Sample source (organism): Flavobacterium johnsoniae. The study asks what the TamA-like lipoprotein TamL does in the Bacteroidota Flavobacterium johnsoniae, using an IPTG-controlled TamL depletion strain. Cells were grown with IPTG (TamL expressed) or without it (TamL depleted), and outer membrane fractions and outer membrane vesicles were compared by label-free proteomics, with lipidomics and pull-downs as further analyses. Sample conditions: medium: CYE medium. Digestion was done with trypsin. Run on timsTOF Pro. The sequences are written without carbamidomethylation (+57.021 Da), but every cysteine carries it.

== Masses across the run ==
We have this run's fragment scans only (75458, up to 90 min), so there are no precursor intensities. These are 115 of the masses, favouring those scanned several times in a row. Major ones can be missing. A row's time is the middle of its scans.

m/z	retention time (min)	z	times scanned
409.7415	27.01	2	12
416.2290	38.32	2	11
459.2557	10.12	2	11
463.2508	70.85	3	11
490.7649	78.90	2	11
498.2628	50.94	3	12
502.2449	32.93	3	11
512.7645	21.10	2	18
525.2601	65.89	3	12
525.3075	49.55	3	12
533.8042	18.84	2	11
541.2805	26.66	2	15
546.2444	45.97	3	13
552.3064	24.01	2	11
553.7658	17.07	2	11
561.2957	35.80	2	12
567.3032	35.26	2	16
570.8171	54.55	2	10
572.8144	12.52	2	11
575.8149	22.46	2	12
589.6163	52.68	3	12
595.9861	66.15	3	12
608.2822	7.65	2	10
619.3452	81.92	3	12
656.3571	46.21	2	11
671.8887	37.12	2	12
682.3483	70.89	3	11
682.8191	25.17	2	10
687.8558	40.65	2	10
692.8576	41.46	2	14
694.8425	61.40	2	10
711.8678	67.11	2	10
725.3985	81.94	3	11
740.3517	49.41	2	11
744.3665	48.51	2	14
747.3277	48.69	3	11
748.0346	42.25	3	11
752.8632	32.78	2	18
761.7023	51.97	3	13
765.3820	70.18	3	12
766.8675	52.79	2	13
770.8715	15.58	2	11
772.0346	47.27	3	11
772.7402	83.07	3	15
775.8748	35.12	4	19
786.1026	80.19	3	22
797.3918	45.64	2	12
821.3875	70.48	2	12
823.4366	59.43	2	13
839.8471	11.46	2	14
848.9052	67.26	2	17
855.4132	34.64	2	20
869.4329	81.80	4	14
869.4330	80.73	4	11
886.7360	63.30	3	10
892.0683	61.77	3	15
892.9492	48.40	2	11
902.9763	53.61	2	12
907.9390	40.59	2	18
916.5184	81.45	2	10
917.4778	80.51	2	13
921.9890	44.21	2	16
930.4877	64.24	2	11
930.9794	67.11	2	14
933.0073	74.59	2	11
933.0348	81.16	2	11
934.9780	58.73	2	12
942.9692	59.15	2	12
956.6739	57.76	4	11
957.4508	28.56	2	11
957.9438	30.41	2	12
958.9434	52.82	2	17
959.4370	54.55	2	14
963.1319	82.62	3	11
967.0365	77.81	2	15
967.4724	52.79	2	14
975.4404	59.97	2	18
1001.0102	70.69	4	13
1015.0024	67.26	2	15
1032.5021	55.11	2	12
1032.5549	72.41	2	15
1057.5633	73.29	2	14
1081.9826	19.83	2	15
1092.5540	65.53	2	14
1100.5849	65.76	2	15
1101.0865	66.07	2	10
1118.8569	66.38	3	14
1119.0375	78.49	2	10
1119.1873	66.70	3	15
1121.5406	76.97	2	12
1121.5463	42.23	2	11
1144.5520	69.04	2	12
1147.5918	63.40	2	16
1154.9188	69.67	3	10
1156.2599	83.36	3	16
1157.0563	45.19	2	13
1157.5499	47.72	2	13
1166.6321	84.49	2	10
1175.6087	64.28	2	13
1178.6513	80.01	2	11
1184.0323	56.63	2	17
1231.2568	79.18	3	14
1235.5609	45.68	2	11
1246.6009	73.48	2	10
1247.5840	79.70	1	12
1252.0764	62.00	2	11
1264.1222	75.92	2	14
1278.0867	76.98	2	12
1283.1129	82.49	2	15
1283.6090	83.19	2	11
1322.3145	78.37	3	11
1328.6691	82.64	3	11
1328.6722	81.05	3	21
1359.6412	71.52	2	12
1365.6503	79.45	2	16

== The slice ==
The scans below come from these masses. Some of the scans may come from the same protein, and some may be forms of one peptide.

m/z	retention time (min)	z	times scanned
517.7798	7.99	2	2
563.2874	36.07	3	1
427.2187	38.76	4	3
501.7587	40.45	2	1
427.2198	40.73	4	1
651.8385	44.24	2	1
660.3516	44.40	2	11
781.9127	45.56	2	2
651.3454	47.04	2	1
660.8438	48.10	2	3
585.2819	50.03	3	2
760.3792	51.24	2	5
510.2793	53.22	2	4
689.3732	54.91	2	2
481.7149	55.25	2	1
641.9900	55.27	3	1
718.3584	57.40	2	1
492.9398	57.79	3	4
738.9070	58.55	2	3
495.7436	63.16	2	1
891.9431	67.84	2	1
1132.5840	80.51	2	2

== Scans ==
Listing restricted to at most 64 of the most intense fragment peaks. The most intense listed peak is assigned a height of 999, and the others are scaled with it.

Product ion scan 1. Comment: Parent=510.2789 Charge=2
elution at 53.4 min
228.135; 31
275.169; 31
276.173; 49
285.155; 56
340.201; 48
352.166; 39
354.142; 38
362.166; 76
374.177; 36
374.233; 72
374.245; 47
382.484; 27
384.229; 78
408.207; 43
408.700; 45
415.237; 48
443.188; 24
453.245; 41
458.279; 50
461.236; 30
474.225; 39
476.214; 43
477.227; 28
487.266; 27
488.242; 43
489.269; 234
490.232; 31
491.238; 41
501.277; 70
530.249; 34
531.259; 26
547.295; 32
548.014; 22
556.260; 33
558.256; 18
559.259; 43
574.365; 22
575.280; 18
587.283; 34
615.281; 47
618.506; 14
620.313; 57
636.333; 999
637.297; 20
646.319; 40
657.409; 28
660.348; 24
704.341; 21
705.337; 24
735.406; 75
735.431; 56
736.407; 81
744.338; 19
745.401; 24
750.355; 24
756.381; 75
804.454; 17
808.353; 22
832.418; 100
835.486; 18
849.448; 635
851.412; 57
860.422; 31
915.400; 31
Ranking:
1) GINVFDVQK (0.99)
Source protein: Porin (Fjoh_1779, A5FJ03)
Fragment ions: 228.135: IN internal; 275.169: y2; 285.155: b3; 374.245: y3; 384.229: b4; 476.214: NVFD internal; 489.269: y4; 490.232: FDVQ internal; 501.277: parent-H2O++; 636.333: y5; 646.319: b6; 735.406: y6; 745.401: b7; 832.418: y7-NH3; 849.448: y7

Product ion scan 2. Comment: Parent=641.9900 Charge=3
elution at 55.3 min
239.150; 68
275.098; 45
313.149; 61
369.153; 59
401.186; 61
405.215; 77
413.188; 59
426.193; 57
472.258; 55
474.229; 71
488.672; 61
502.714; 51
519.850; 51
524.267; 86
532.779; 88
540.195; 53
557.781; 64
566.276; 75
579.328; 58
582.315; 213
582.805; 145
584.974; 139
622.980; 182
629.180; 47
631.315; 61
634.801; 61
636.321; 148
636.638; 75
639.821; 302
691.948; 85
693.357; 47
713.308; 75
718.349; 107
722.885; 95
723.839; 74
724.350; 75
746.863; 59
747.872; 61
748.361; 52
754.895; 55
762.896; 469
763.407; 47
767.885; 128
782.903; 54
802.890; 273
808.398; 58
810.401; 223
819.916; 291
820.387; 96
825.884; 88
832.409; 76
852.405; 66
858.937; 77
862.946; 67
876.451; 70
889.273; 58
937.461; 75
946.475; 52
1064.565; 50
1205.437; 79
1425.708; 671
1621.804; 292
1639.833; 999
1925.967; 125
Ranking:
1) DGINVFDVQKDNREFK (0.99)
Source protein: Porin (Fjoh_1779, A5FJ03)
Fragment ions: 405.215: y3-H2O; 524.267: y8-NH3++; 532.779: y8++; 579.328: y4; 582.315: y9++; 631.315: y10-NH3++; 636.321: parent-NH3+++; 639.821: y10++; 693.357: y5; 762.896: y12++; 808.398: y6; 819.916: y13++; 876.451: y14++; 1064.565: y8; 1425.708: y11; 1621.804: y13-NH3

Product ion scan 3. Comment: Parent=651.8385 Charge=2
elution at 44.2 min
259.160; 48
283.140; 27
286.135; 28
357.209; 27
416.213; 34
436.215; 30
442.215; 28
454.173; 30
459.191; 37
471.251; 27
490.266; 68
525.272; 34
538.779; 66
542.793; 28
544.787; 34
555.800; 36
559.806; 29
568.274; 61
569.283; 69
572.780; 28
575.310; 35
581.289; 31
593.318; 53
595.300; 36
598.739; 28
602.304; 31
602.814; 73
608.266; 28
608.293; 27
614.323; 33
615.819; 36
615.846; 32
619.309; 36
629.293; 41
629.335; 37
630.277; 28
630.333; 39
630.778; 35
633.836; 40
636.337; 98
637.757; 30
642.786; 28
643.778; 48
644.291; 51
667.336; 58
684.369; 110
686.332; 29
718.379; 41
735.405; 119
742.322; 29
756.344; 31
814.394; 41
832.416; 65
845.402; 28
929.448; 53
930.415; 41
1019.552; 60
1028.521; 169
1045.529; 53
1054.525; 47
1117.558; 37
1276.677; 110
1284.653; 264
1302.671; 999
Against scan 1, the neutral mass is about 283.12 Da heavier. Recurring here: that scan's y5 and y6. Shifted by that mass: scan 1's b3 to 568.274 (b6 here), b4 to 667.336 (b7 here), b6 to 929.448 (b9 here), b7 to 1028.521 (b10 here).
Ranking:
1) GKDGIN(-17.03)VFDVQK (0.55)
2) GKDGINVFDVQ(-17.03)K (0.10)
Same sequence; the site is what is uncertain.
Source protein: Porin (Fjoh_1779, A5FJ03), if the peptide is right
Fragment ions (best match): 283.140: b3-H2O; 357.209: y3-NH3; 459.191: N(-17.03)VFD internal; 471.251: b5; 568.274: b6; 614.323: y11-H2O++; 619.309: y5-NH3; 636.337: y5; 667.336: b7; 718.379: y6-NH3; 735.405: y6; 814.394: b8; 832.416: y7; 929.448: b9; 1028.521: b10; 1117.558: y10; 1302.671: parent

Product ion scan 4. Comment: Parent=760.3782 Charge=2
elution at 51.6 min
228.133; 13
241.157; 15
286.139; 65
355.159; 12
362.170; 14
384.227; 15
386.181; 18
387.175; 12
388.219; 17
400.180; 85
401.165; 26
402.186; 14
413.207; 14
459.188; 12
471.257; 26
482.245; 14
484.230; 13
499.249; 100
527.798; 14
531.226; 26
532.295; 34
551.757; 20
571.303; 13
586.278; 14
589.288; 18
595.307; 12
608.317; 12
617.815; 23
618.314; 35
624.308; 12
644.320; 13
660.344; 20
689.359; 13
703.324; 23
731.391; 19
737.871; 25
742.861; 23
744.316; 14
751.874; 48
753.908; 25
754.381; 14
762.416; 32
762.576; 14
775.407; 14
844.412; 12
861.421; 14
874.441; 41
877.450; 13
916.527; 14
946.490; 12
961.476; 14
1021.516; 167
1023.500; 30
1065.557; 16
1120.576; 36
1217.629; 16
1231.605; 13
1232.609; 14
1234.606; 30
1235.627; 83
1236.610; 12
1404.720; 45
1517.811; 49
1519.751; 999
Compared with scan 2, this peptide measures about 404.21 Da lighter. Shifted by that mass, divided by the ion's charge: scan 2's y8 to 660.344 (y5 here), y11 to 1021.516 (y8 here), y13++ to 617.815 (y10++ here).
Ranking:
1) DGINVFDVQKDNR (0.99)
Source protein: Porin (Fjoh_1779, A5FJ03)
Fragment ions: 286.139: b3; 362.170: VFD internal; 384.227: GINV internal; 386.181: y3-H2O; 400.180: b4; 471.257: a5; 499.249: b5; 617.815: y10++; 660.344: y5; 744.316: b7-NH3; 751.874: parent-NH3++; 874.441: y7; 1021.516: y8; 1120.576: y9; 1231.605: b11; 1232.609: b11 13C; 1234.606: y10; 1404.720: y12; 1519.751: parent

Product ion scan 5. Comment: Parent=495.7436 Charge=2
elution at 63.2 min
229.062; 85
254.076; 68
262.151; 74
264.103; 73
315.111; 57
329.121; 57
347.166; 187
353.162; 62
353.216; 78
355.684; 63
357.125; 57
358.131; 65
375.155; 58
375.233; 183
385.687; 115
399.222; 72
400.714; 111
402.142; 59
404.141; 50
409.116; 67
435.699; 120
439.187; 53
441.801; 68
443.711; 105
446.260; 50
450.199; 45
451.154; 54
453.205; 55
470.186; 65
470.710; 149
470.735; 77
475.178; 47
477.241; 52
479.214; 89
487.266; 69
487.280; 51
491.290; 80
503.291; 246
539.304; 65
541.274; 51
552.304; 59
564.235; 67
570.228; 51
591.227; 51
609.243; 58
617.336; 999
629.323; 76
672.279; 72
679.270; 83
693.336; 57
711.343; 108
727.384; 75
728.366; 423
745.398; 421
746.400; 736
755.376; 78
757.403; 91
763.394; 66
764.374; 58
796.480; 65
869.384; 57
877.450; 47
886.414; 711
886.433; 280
Ranking:
1) NMQNQISR (0.99)
Source protein: Porin (Fjoh_1779, A5FJ03)
Fragment ions: 229.062: b2-NH3; 262.151: y2; 357.125: b3-NH3; 375.233: y3; 470.186: b4-H2O; 503.291: y4; 617.336: y5; 727.384: y6-H2O; 728.366: y6-NH3; 745.398: y6

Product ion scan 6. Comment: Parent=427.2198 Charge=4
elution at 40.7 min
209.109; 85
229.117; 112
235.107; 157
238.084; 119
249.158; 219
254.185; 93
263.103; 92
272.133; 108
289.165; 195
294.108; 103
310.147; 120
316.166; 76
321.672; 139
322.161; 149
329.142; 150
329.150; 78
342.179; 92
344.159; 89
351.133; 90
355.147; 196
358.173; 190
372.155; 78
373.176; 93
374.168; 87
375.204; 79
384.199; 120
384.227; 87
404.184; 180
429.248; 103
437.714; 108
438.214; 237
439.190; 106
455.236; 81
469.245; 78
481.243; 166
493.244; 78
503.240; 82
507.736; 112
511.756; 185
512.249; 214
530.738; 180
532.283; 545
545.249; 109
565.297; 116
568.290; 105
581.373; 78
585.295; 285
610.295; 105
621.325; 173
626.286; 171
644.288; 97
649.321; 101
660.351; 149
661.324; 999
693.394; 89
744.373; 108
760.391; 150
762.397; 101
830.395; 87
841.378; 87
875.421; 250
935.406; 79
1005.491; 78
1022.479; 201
Ranking:
1) GKDGINVFDVQ(+0.98)KDNR (0.99)
Source protein: Porin (Fjoh_1779, A5FJ03)
Fragment ions: 229.117: VQ(+0.98) internal; 235.107: FD-CO internal; 263.103: FD internal; 272.133: y2-NH3; 289.165: y2; 322.161: y5-H2O++; 358.173: b4; 384.227: GINV internal; 404.184: y3; 438.214: y7++; 469.245: y12+++; 503.240: y8-NH3++; 511.756: y8++; 532.283: y4; 585.295: b6; 644.288: y5-NH3; 661.324: y5; 760.391: y6; 875.421: y7; 1022.479: y8

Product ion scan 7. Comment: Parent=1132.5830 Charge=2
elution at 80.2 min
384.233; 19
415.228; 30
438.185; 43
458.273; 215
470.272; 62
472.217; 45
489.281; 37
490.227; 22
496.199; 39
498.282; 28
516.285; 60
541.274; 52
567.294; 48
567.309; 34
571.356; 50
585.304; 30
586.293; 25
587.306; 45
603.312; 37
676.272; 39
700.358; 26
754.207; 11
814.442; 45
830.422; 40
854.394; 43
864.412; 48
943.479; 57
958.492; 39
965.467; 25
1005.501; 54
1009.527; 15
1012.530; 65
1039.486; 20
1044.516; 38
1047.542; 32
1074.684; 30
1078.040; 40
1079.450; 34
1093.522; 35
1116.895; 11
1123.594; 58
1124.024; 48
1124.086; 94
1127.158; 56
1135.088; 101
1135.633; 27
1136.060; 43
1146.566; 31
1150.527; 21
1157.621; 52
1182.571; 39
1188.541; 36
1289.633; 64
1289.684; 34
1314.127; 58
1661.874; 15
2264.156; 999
Ranking:
1) MLGLTSPYLMITEENIPSVR (0.90)
Source protein: Outer membrane receptor for ferrienterochelin and colicins (SAMN05444388_101491, A0A1M5GNE7)
Fragment ions: 458.273: y4; 498.282: b5-H2O; 516.285: b5; 571.356: y5; 585.304: b6-H2O; 603.312: b6; 700.358: b7; 814.442: y7; 943.479: y8; 958.492: b9-H2O; 1044.516: y9; 1123.594: parent-H2O++; 1124.086: parent-NH3++; 1157.621: y10; 1661.874: y14; 2264.156: parent

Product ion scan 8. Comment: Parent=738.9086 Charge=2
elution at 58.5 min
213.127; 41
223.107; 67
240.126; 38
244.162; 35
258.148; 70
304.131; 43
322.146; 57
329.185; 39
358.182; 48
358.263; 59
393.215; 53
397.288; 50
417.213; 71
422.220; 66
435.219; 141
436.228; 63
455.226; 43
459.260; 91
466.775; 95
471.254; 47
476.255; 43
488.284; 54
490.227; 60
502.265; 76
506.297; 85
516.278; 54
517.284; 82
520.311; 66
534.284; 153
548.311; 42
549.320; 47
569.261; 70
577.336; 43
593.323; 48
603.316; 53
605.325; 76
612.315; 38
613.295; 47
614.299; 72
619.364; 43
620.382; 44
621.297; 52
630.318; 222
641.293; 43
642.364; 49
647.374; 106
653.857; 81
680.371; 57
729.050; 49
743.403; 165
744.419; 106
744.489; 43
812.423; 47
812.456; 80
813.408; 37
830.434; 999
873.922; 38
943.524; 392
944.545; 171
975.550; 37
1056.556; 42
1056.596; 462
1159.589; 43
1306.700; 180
Ranking:
1) VASYILSLQGSNPK (0.99)
Source protein: Cytochrome c oxidase cbb3-type subunit 3 (SAMN05444388_105283, A0A1M7BGB3)
Fragment ions: 244.162: y2; 258.148: b3; 502.265: y5; 506.297: a5; 516.278: b5-H2O; 534.284: b5; 612.315: y6-H2O; 613.295: y6-NH3; 630.318: y6; 647.374: b6; 653.857: y12++; 680.371: y13-H2O++; 743.403: y7; 812.423: y8-H2O; 813.408: y8-NH3; 830.434: y8; 943.524: y9; 975.550: b9; 1056.596: y10; 1306.700: y12

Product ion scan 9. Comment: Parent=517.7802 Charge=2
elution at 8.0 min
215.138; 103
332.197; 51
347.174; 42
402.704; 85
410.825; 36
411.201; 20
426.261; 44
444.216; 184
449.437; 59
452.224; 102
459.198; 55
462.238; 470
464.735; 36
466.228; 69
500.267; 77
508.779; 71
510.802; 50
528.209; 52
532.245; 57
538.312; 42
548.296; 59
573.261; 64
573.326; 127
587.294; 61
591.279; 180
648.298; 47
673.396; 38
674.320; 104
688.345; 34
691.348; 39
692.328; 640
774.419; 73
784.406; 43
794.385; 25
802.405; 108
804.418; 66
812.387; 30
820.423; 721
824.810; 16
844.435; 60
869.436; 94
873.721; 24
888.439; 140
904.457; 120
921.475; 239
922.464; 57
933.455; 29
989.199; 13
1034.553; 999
Ranking:
1) LTKTEPMSK (0.99)
Source protein: Cytochrome c oxidase cbb3-type subunit 3 (SAMN05444388_105283, A0A1M7BGB3)
Fragment ions: 215.138: b2; 347.174: y3-H2O; 462.238: y4; 508.779: parent-H2O++; 573.261: y5-H2O; 573.326: b5; 591.279: y5; 674.320: y6-H2O; 692.328: y6; 784.406: b7-NH3; 802.405: y7-H2O; 820.423: y7; 888.439: b8; 904.457: y8-NH3; 921.475: y8; 1034.553: parent

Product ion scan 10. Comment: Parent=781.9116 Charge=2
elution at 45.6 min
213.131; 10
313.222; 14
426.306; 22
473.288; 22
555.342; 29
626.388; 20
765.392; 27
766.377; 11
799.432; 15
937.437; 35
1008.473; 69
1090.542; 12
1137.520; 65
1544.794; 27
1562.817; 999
Ranking:
1) KALLEAGDYEGLQR (0.90)
Source protein: Small ribosomal subunit protein uS14 (rpsN, A5FN08)
Fragment ions: 313.222: b3; 426.306: b4; 473.288: y4; 555.342: b5; 626.388: b6; 765.392: y6; 937.437: y8; 1008.473: y9; 1090.542: b10; 1137.520: y10; 1562.817: parent

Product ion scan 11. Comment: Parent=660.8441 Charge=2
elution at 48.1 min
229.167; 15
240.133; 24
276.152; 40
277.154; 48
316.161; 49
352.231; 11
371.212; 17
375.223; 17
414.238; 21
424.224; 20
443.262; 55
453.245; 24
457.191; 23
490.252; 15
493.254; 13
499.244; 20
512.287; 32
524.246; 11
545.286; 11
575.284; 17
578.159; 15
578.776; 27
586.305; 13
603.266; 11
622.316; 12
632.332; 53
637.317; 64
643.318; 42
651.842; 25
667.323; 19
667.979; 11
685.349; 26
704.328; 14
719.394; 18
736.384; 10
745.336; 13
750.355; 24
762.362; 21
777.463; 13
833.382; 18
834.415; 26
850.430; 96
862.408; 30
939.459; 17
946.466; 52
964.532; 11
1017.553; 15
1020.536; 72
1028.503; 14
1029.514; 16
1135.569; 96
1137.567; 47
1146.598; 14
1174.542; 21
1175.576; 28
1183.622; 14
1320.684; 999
Relative to scan 6, this peptide measures about 385.18 Da lighter. Moved by the same mass: scan 6's y5 to 276.152 (y2 here), y6 to 375.223 (y3 here), y7 to 490.252 (y4 here), y8 to 637.317 (y5 here).
Ranking:
1) GKDGINVFDVQ(+0.98)K (0.98)
Source protein: Porin (Fjoh_1779, A5FJ03)
Fragment ions: 276.152: y2; 375.223: y3; 414.238: KDGI internal; 453.245: b5-H2O; 490.252: y4; 578.776: b11-H2O++; 632.332: y11++; 637.317: y5; 651.842: parent-H2O++; 736.384: y6; 850.430: y7; 946.466: b9; 1020.536: y9; 1028.503: b10-NH3; 1029.514: b10-NH3 13C; 1135.569: y10; 1320.684: parent

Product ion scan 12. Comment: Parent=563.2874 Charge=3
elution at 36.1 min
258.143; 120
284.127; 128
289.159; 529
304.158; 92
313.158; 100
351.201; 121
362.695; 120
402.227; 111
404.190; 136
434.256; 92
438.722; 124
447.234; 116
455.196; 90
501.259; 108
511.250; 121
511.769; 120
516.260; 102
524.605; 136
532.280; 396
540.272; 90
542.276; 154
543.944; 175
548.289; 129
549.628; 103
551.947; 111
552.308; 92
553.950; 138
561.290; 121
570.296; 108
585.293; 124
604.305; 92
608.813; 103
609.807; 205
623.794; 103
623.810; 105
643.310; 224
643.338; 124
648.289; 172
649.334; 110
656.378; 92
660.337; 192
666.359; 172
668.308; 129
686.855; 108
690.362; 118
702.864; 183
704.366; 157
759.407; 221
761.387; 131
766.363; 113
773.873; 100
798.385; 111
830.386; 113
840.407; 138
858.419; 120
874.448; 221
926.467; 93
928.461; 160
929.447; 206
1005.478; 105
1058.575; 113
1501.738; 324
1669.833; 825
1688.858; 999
Ranking:
1) GKDGIN(-17.03)VFDVQKDNR (0.30)
Source protein: Porin (Fjoh_1779, A5FJ03), if the peptide is right
Fragment ions: 284.127: b3-NH3; 289.159: y2; 404.190: y3; 511.250: y8++; 532.280: y4; 643.310: y5-NH3; 649.334: b7-H2O; 660.337: y5; 759.407: y6; 874.448: y7; 929.447: b9

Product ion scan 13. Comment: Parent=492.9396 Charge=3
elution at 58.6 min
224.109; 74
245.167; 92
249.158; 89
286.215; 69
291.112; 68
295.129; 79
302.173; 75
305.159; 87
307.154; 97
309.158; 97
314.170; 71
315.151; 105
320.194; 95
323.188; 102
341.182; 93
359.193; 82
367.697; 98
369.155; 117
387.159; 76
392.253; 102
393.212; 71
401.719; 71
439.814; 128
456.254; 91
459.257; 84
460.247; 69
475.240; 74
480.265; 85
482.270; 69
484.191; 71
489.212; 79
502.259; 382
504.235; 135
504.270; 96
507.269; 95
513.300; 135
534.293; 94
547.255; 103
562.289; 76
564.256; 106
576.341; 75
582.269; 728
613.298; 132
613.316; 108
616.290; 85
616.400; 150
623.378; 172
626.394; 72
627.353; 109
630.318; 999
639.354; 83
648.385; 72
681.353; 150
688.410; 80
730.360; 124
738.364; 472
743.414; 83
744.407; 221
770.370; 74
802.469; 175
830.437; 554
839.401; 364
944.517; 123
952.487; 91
The same neutral mass as scan 8, at another charge and at about the same time. Recurring here: that scan's b5, y5, y6, y7 and y8.
Ranking:
1) VASYILSLQGSNPK (0.90)
Source protein: Cytochrome c oxidase cbb3-type subunit 3 (SAMN05444388_105283, A0A1M7BGB3)
Fragment ions: 307.154: y6-NH3++; 341.182: y3-NH3; 502.259: y5; 534.293: b5; 613.298: y6-NH3; 630.318: y6; 743.414: y7; 830.437: y8

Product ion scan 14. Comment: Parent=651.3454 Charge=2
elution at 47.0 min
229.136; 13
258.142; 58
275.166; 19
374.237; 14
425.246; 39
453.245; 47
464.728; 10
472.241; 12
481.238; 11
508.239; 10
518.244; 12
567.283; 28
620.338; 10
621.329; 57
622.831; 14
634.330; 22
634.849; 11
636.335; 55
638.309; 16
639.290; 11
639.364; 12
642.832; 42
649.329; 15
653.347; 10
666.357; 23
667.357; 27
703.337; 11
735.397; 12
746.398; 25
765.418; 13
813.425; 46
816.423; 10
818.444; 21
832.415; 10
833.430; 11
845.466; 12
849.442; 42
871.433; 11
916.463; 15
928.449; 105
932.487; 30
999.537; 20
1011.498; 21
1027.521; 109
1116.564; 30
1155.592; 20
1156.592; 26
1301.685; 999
Against scan 1, this peptide measures about 282.13 Da heavier. Recurring here: scan 1's y2, y3, y5, y6 and y7. Shifted by that mass: scan 1's b3 to 567.283 (b6 here), b4 to 666.357 (b7 here), b6 to 928.449 (b9 here), b7 to 1027.521 (b10 here).
Ranking:
1) GKD(-18.01)GINVFDVQK (0.85)
Source protein: Porin (Fjoh_1779, A5FJ03)
Fragment ions: 258.142: y2-NH3; 275.166: y2; 374.237: y3; 425.246: a5; 453.245: b5; 464.728: b9++; 472.241: y4-NH3; 567.283: b6; 622.831: y11++; 636.335: y5; 642.832: parent-NH3++; 649.329: b7-NH3; 666.357: b7; 735.397: y6; 813.425: b8; 832.415: y7-NH3; 849.442: y7; 928.449: b9; 1027.521: b10; 1116.564: y10; 1155.592: b11; 1156.592: b11 13C; 1301.685: parent

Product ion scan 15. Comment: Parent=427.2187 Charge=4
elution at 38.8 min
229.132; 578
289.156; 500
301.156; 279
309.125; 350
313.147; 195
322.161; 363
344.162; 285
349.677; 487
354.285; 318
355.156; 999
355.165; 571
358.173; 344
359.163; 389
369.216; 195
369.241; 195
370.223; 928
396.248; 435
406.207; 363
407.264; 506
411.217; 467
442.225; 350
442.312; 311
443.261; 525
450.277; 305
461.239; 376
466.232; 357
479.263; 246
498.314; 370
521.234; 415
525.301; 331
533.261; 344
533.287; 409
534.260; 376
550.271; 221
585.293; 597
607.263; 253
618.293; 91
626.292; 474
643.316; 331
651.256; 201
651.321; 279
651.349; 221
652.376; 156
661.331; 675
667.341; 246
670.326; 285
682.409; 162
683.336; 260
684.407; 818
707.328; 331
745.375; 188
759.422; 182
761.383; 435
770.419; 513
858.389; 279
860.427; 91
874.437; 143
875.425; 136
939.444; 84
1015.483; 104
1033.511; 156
The same precursor as scan 6, but 2 min earlier. Recurring here: that scan's b4, b6, y2, y5 and y7.
Ranking:
1) GKDGINVFDVQ(+0.98)KDNR (0.50)
2) GKDGINVFDVQKDN(+0.98)R (0.30)
Same sequence; the site is what is uncertain.
Source protein: Porin (Fjoh_1779, A5FJ03)
Fragment ions (best match): 289.156: y2; 301.156: b3; 322.161: y5-H2O++; 358.173: b4; 550.271: y14+++; 585.293: b6; 618.293: y10++; 643.316: y5-H2O; 661.331: y5; 667.341: b7-NH3; 858.389: y7-NH3; 875.425: y7

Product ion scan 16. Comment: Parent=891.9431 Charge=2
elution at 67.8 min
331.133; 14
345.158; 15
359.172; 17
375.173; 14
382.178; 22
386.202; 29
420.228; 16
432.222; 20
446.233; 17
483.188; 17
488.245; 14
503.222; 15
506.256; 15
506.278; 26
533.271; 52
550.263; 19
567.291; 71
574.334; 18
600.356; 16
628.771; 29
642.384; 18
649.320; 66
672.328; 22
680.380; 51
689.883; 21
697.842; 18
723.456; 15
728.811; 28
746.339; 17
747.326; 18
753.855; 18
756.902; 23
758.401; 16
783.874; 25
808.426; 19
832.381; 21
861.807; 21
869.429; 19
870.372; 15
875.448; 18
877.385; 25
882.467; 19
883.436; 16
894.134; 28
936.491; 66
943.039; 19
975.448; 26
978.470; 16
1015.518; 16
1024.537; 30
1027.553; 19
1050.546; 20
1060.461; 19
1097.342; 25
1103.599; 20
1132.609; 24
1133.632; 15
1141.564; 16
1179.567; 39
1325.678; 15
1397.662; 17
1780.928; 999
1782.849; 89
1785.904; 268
Ranking:
1) SANIFAENQQLFASSR (0.99)
Source protein: Outer membrane receptor for ferrienterochelin and colicins (SAMN05444388_101491, A0A1M5GNE7)
Fragment ions: 386.202: b4; 420.228: y4; 533.271: b5; 550.263: y5-NH3; 567.291: y5; 680.380: y6; 808.426: y7; 883.436: parent-NH3++; 936.491: y8; 975.448: b9; 1050.546: y9; 1179.567: y10; 1397.662: y12

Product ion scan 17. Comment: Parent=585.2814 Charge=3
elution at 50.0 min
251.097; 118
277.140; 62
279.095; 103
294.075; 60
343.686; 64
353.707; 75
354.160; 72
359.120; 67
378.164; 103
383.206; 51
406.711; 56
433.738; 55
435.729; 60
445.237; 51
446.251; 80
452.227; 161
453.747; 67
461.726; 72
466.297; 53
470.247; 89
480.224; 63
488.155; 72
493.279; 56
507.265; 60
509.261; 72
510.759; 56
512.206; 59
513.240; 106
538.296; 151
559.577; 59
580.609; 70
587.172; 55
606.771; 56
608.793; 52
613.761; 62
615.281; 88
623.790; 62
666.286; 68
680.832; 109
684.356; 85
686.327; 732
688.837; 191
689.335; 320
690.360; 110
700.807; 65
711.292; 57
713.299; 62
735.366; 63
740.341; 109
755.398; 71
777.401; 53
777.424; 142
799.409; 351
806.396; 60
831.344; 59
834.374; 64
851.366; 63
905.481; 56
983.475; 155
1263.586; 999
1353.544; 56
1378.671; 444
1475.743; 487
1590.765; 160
Ranking:
1) YDVLGADDQEMELKK (0.99)
Source protein: Cytochrome c oxidase cbb3-type subunit 3 (SAMN05444388_105283, A0A1M7BGB3)
Fragment ions: 279.095: b2; 359.120: DDQ internal; 378.164: b3; 510.759: y8++; 623.790: y11-NH3++; 688.837: y12++; 689.335: y12++ 13C; 777.424: y6; 831.344: b8-H2O; 905.481: y7; 1263.586: y11; 1475.743: y13; 1590.765: y14

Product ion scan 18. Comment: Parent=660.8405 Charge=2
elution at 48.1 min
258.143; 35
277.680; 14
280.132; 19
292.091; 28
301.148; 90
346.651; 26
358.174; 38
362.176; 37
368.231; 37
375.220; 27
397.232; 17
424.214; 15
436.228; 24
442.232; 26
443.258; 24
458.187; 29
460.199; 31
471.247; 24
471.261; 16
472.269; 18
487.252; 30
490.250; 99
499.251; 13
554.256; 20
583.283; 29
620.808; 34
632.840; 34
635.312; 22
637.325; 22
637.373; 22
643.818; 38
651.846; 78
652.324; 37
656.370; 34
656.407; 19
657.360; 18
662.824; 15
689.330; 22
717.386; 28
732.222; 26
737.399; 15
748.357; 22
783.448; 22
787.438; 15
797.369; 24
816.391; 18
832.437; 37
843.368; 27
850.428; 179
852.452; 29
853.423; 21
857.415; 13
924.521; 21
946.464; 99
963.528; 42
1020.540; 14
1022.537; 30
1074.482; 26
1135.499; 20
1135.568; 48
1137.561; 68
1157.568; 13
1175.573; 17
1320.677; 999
Same precursor as scan 11 and at about the same time. Recurring here: that scan's b9, y3, y4, y5, y7, y9 and y10.
Ranking:
1) GKDGINVFDVQ(+0.98)K (0.98)
Source protein: Porin (Fjoh_1779, A5FJ03)
Fragment ions: 258.143: y2-H2O; 301.148: b3; 358.174: b4; 375.220: y3; 471.261: b5; 490.250: y4; 637.325: y5; 651.846: parent-H2O++; 652.324: parent-NH3++; 850.428: y7; 946.464: b9; 963.528: y8; 1020.540: y9; 1135.568: y10; 1157.568: b11-NH3; 1320.677: parent

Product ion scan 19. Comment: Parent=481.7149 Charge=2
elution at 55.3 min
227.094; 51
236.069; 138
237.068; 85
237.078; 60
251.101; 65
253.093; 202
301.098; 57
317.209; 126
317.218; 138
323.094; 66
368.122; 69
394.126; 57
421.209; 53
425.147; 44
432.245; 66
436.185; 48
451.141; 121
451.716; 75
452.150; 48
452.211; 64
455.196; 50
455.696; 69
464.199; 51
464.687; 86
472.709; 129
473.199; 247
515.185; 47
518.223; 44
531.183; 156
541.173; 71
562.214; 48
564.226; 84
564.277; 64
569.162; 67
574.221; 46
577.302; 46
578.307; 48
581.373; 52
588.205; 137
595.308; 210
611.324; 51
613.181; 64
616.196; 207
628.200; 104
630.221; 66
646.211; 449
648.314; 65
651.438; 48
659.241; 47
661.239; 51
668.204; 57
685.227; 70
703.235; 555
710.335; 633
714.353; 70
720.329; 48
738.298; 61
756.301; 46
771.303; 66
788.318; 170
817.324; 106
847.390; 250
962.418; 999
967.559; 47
Ranking:
1) DHDYDGIK (0.99)
Source protein: Cytochrome c oxidase cbb3-type subunit 3 (SAMN05444388_105283, A0A1M7BGB3)
Fragment ions: 253.093: b2; 317.218: y3; 368.122: b3; 394.126: DYD internal; 432.245: y4; 472.709: parent-H2O++; 473.199: parent-NH3++; 531.183: b4; 577.302: y5-H2O; 595.308: y5; 628.200: b5-H2O; 646.211: b5; 685.227: b6-H2O; 703.235: b6; 710.335: y6; 847.390: y7; 962.418: parent

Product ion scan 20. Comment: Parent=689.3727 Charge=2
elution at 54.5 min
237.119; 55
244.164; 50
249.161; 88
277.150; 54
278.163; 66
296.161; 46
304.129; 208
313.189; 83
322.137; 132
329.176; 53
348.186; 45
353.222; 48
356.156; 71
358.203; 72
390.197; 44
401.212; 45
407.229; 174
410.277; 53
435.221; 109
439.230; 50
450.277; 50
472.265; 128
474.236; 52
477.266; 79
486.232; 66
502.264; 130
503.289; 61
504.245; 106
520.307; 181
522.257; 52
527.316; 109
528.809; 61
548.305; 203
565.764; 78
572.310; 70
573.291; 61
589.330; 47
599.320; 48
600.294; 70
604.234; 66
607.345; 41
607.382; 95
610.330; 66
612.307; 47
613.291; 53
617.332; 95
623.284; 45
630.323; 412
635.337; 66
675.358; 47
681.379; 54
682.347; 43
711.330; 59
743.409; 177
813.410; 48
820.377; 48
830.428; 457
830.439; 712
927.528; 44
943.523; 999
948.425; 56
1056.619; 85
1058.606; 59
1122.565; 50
Against scan 13, the neutral mass is about 99.07 Da lighter. Shared peaks include that scan's y5, y6, y7 and y8. Moved by the same mass: that scan's b5 to 435.221 (b4 here).
Ranking:
1) ASYILSLQGSNPK (0.99)
Source protein: Cytochrome c oxidase cbb3-type subunit 3 (SAMN05444388_105283, A0A1M7BGB3)
Fragment ions: 244.164: y2; 304.129: b3-H2O; 322.137: b3; 356.156: GSNP internal; 358.203: y3; 407.229: a4; 435.221: b4; 472.265: y9++; 502.264: y5; 528.809: y10++; 548.305: b5; 607.345: a6; 610.330: y11++; 612.307: y6-H2O; 613.291: y6-NH3; 617.332: b6-H2O; 630.323: y6; 635.337: b6; 743.409: y7; 813.410: y8-NH3; 830.439: y8; 943.523: y9; 1056.619: y10

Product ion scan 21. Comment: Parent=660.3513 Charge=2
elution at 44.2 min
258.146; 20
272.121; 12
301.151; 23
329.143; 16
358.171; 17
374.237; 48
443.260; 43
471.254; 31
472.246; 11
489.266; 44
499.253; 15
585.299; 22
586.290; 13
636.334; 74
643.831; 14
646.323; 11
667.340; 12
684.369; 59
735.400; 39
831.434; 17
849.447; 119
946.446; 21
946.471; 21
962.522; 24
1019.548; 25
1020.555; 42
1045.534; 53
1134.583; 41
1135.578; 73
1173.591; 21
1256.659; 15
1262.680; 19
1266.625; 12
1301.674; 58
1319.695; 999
Against scan 18, this peptide measures about 0.98 Da lighter. Shared peaks include scan 18's b3, b4, b5 and b9. Moved by the same mass: scan 18's y3 to 374.237, y4 to 489.266, y5 to 636.334, y7 to 849.447, y9 to 1019.548.
Ranking:
1) GKDGINVFDVQK (0.99)
Source protein: Porin (Fjoh_1779, A5FJ03)
Fragment ions: 258.146: y2-NH3; 301.151: b3; 358.171: b4; 374.237: y3; 443.260: a5; 471.254: b5; 472.246: y4-NH3; 489.266: y4; 585.299: b6; 636.334: y5; 667.340: b7-NH3; 684.369: b7; 735.400: y6; 831.434: b8; 849.447: y7; 946.471: b9; 962.522: y8; 1019.548: y9; 1045.534: b10; 1134.583: y10; 1173.591: b11; 1262.680: y11; 1319.695: parent

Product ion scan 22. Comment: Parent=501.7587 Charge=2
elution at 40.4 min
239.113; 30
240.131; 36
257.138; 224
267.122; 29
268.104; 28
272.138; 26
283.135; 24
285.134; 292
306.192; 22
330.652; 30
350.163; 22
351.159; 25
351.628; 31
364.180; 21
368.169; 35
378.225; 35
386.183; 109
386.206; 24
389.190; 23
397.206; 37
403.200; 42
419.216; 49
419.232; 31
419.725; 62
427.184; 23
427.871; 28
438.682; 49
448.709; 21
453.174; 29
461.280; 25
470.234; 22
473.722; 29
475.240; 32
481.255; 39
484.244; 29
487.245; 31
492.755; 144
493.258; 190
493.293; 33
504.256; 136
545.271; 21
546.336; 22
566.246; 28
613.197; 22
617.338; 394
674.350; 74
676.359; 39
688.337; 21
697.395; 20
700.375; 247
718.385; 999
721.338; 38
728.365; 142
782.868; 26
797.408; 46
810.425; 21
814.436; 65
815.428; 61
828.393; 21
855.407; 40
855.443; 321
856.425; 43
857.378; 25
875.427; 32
Ranking:
1) FHTITNGGR (0.99)
Source protein: Cytochrome c oxidase cbb3-type subunit 3 (SAMN05444388_105283, A0A1M7BGB3)
Fragment ions: 239.113: HT internal; 257.138: a2; 267.122: b2-H2O; 272.138: y3-NH3; 285.134: b2; 368.169: b3-H2O; 386.183: b3; 386.206: ITNG internal; 403.200: y4; 419.216: y8-H2O++; 481.255: b4-H2O; 492.755: parent-H2O++; 504.256: y5; 617.338: y6; 700.375: y7-H2O; 718.385: y7; 828.393: b8; 855.443: y8

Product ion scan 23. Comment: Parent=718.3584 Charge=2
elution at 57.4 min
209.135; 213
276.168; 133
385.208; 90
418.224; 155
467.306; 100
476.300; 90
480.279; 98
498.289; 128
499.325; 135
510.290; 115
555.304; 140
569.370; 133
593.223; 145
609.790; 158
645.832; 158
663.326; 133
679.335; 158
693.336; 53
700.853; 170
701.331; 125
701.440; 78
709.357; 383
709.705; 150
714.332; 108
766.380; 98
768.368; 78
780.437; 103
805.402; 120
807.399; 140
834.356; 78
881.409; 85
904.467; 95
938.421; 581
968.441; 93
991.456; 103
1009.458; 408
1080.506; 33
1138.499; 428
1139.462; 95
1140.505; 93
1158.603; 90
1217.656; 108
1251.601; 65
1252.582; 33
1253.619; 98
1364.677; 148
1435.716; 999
Ranking:
1) ALLEAGDYEGLQ(+0.98)R (0.90)
Source protein: Small ribosomal subunit protein uS14 (rpsN, A5FN08)
Fragment ions: 480.279: b5-H2O; 498.289: b5; 555.304: b6; 709.357: parent-H2O++; 766.380: y6; 881.409: y7; 938.421: y8; 991.456: y9-H2O; 1009.458: y9; 1138.499: y10; 1251.601: y11; 1364.677: y12; 1435.716: parent

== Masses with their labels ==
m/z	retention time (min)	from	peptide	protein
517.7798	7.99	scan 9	LTKTEPMSK	Cytochrome c oxidase cbb3-type subunit 3 (A0A1M7BGB3)
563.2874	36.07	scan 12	GKDGIN(-17.03)VFDVQKDNR (only a guess)	Porin (A5FJ03), if the peptide is right
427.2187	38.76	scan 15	GKDGINVFDVQ(+0.98)KDNR (site uncertain)	Porin (A5FJ03)
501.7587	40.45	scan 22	FHTITNGGR	Cytochrome c oxidase cbb3-type subunit 3 (A0A1M7BGB3)
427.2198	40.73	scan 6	GKDGINVFDVQ(+0.98)KDNR	Porin (A5FJ03)
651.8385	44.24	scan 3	GKDGIN(-17.03)VFDVQK (uncertain)	Porin (A5FJ03), if the peptide is right
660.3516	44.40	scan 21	GKDGINVFDVQK	Porin (A5FJ03)
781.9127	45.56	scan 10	KALLEAGDYEGLQR	rpsN
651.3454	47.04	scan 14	GKD(-18.01)GINVFDVQK	Porin (A5FJ03)
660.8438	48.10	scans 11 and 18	GKDGINVFDVQ(+0.98)K	Porin (A5FJ03)
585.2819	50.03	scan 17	YDVLGADDQEMELKK	Cytochrome c oxidase cbb3-type subunit 3 (A0A1M7BGB3)
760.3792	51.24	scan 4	DGINVFDVQKDNR	Porin (A5FJ03)
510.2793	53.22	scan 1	GINVFDVQK	Porin (A5FJ03)
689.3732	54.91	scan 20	ASYILSLQGSNPK	Cytochrome c oxidase cbb3-type subunit 3 (A0A1M7BGB3)
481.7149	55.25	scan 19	DHDYDGIK	Cytochrome c oxidase cbb3-type subunit 3 (A0A1M7BGB3)
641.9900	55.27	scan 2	DGINVFDVQKDNREFK	Porin (A5FJ03)
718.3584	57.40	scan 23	ALLEAGDYEGLQ(+0.98)R	rpsN
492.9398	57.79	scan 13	VASYILSLQGSNPK	Cytochrome c oxidase cbb3-type subunit 3 (A0A1M7BGB3)
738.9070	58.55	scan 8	VASYILSLQGSNPK	Cytochrome c oxidase cbb3-type subunit 3 (A0A1M7BGB3)
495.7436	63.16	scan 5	NMQNQISR	Porin (A5FJ03)
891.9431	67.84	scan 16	SANIFAENQQLFASSR	Outer membrane receptor for ferrienterochelin and colicins (A0A1M5GNE7)
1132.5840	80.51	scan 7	MLGLTSPYLMITEENIPSVR	Outer membrane receptor for ferrienterochelin and colicins (A0A1M5GNE7)

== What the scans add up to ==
- Scans 1, 2, 4, 5, 6, 11, 14, 15, 18 and 21: 6 peptides of Porin (Fjoh_1779, A5FJ03). These scans cover residues 25-50 of its 483 residues. Scans 3 and 12 may belong here too.
- Scans 7 and 16: 2 peptides of Outer membrane receptor for ferrienterochelin and colicins (SAMN05444388_101491, A0A1M5GNE7). These scans cover residues 87-106 and 418-433 of its 668 residues.
- Scans 8, 9, 13, 17, 19, 20 and 22: 6 peptides of Cytochrome c oxidase cbb3-type subunit 3 (SAMN05444388_105283, A0A1M7BGB3). These scans cover residues 98-106, 113-120, 148-162, 238-246 and 266-279 of its 313 residues.
- Scans 10 and 23: 2 peptides of Small ribosomal subunit protein uS14 (rpsN, A5FN08). These scans cover residues 25-38 of its 89 residues.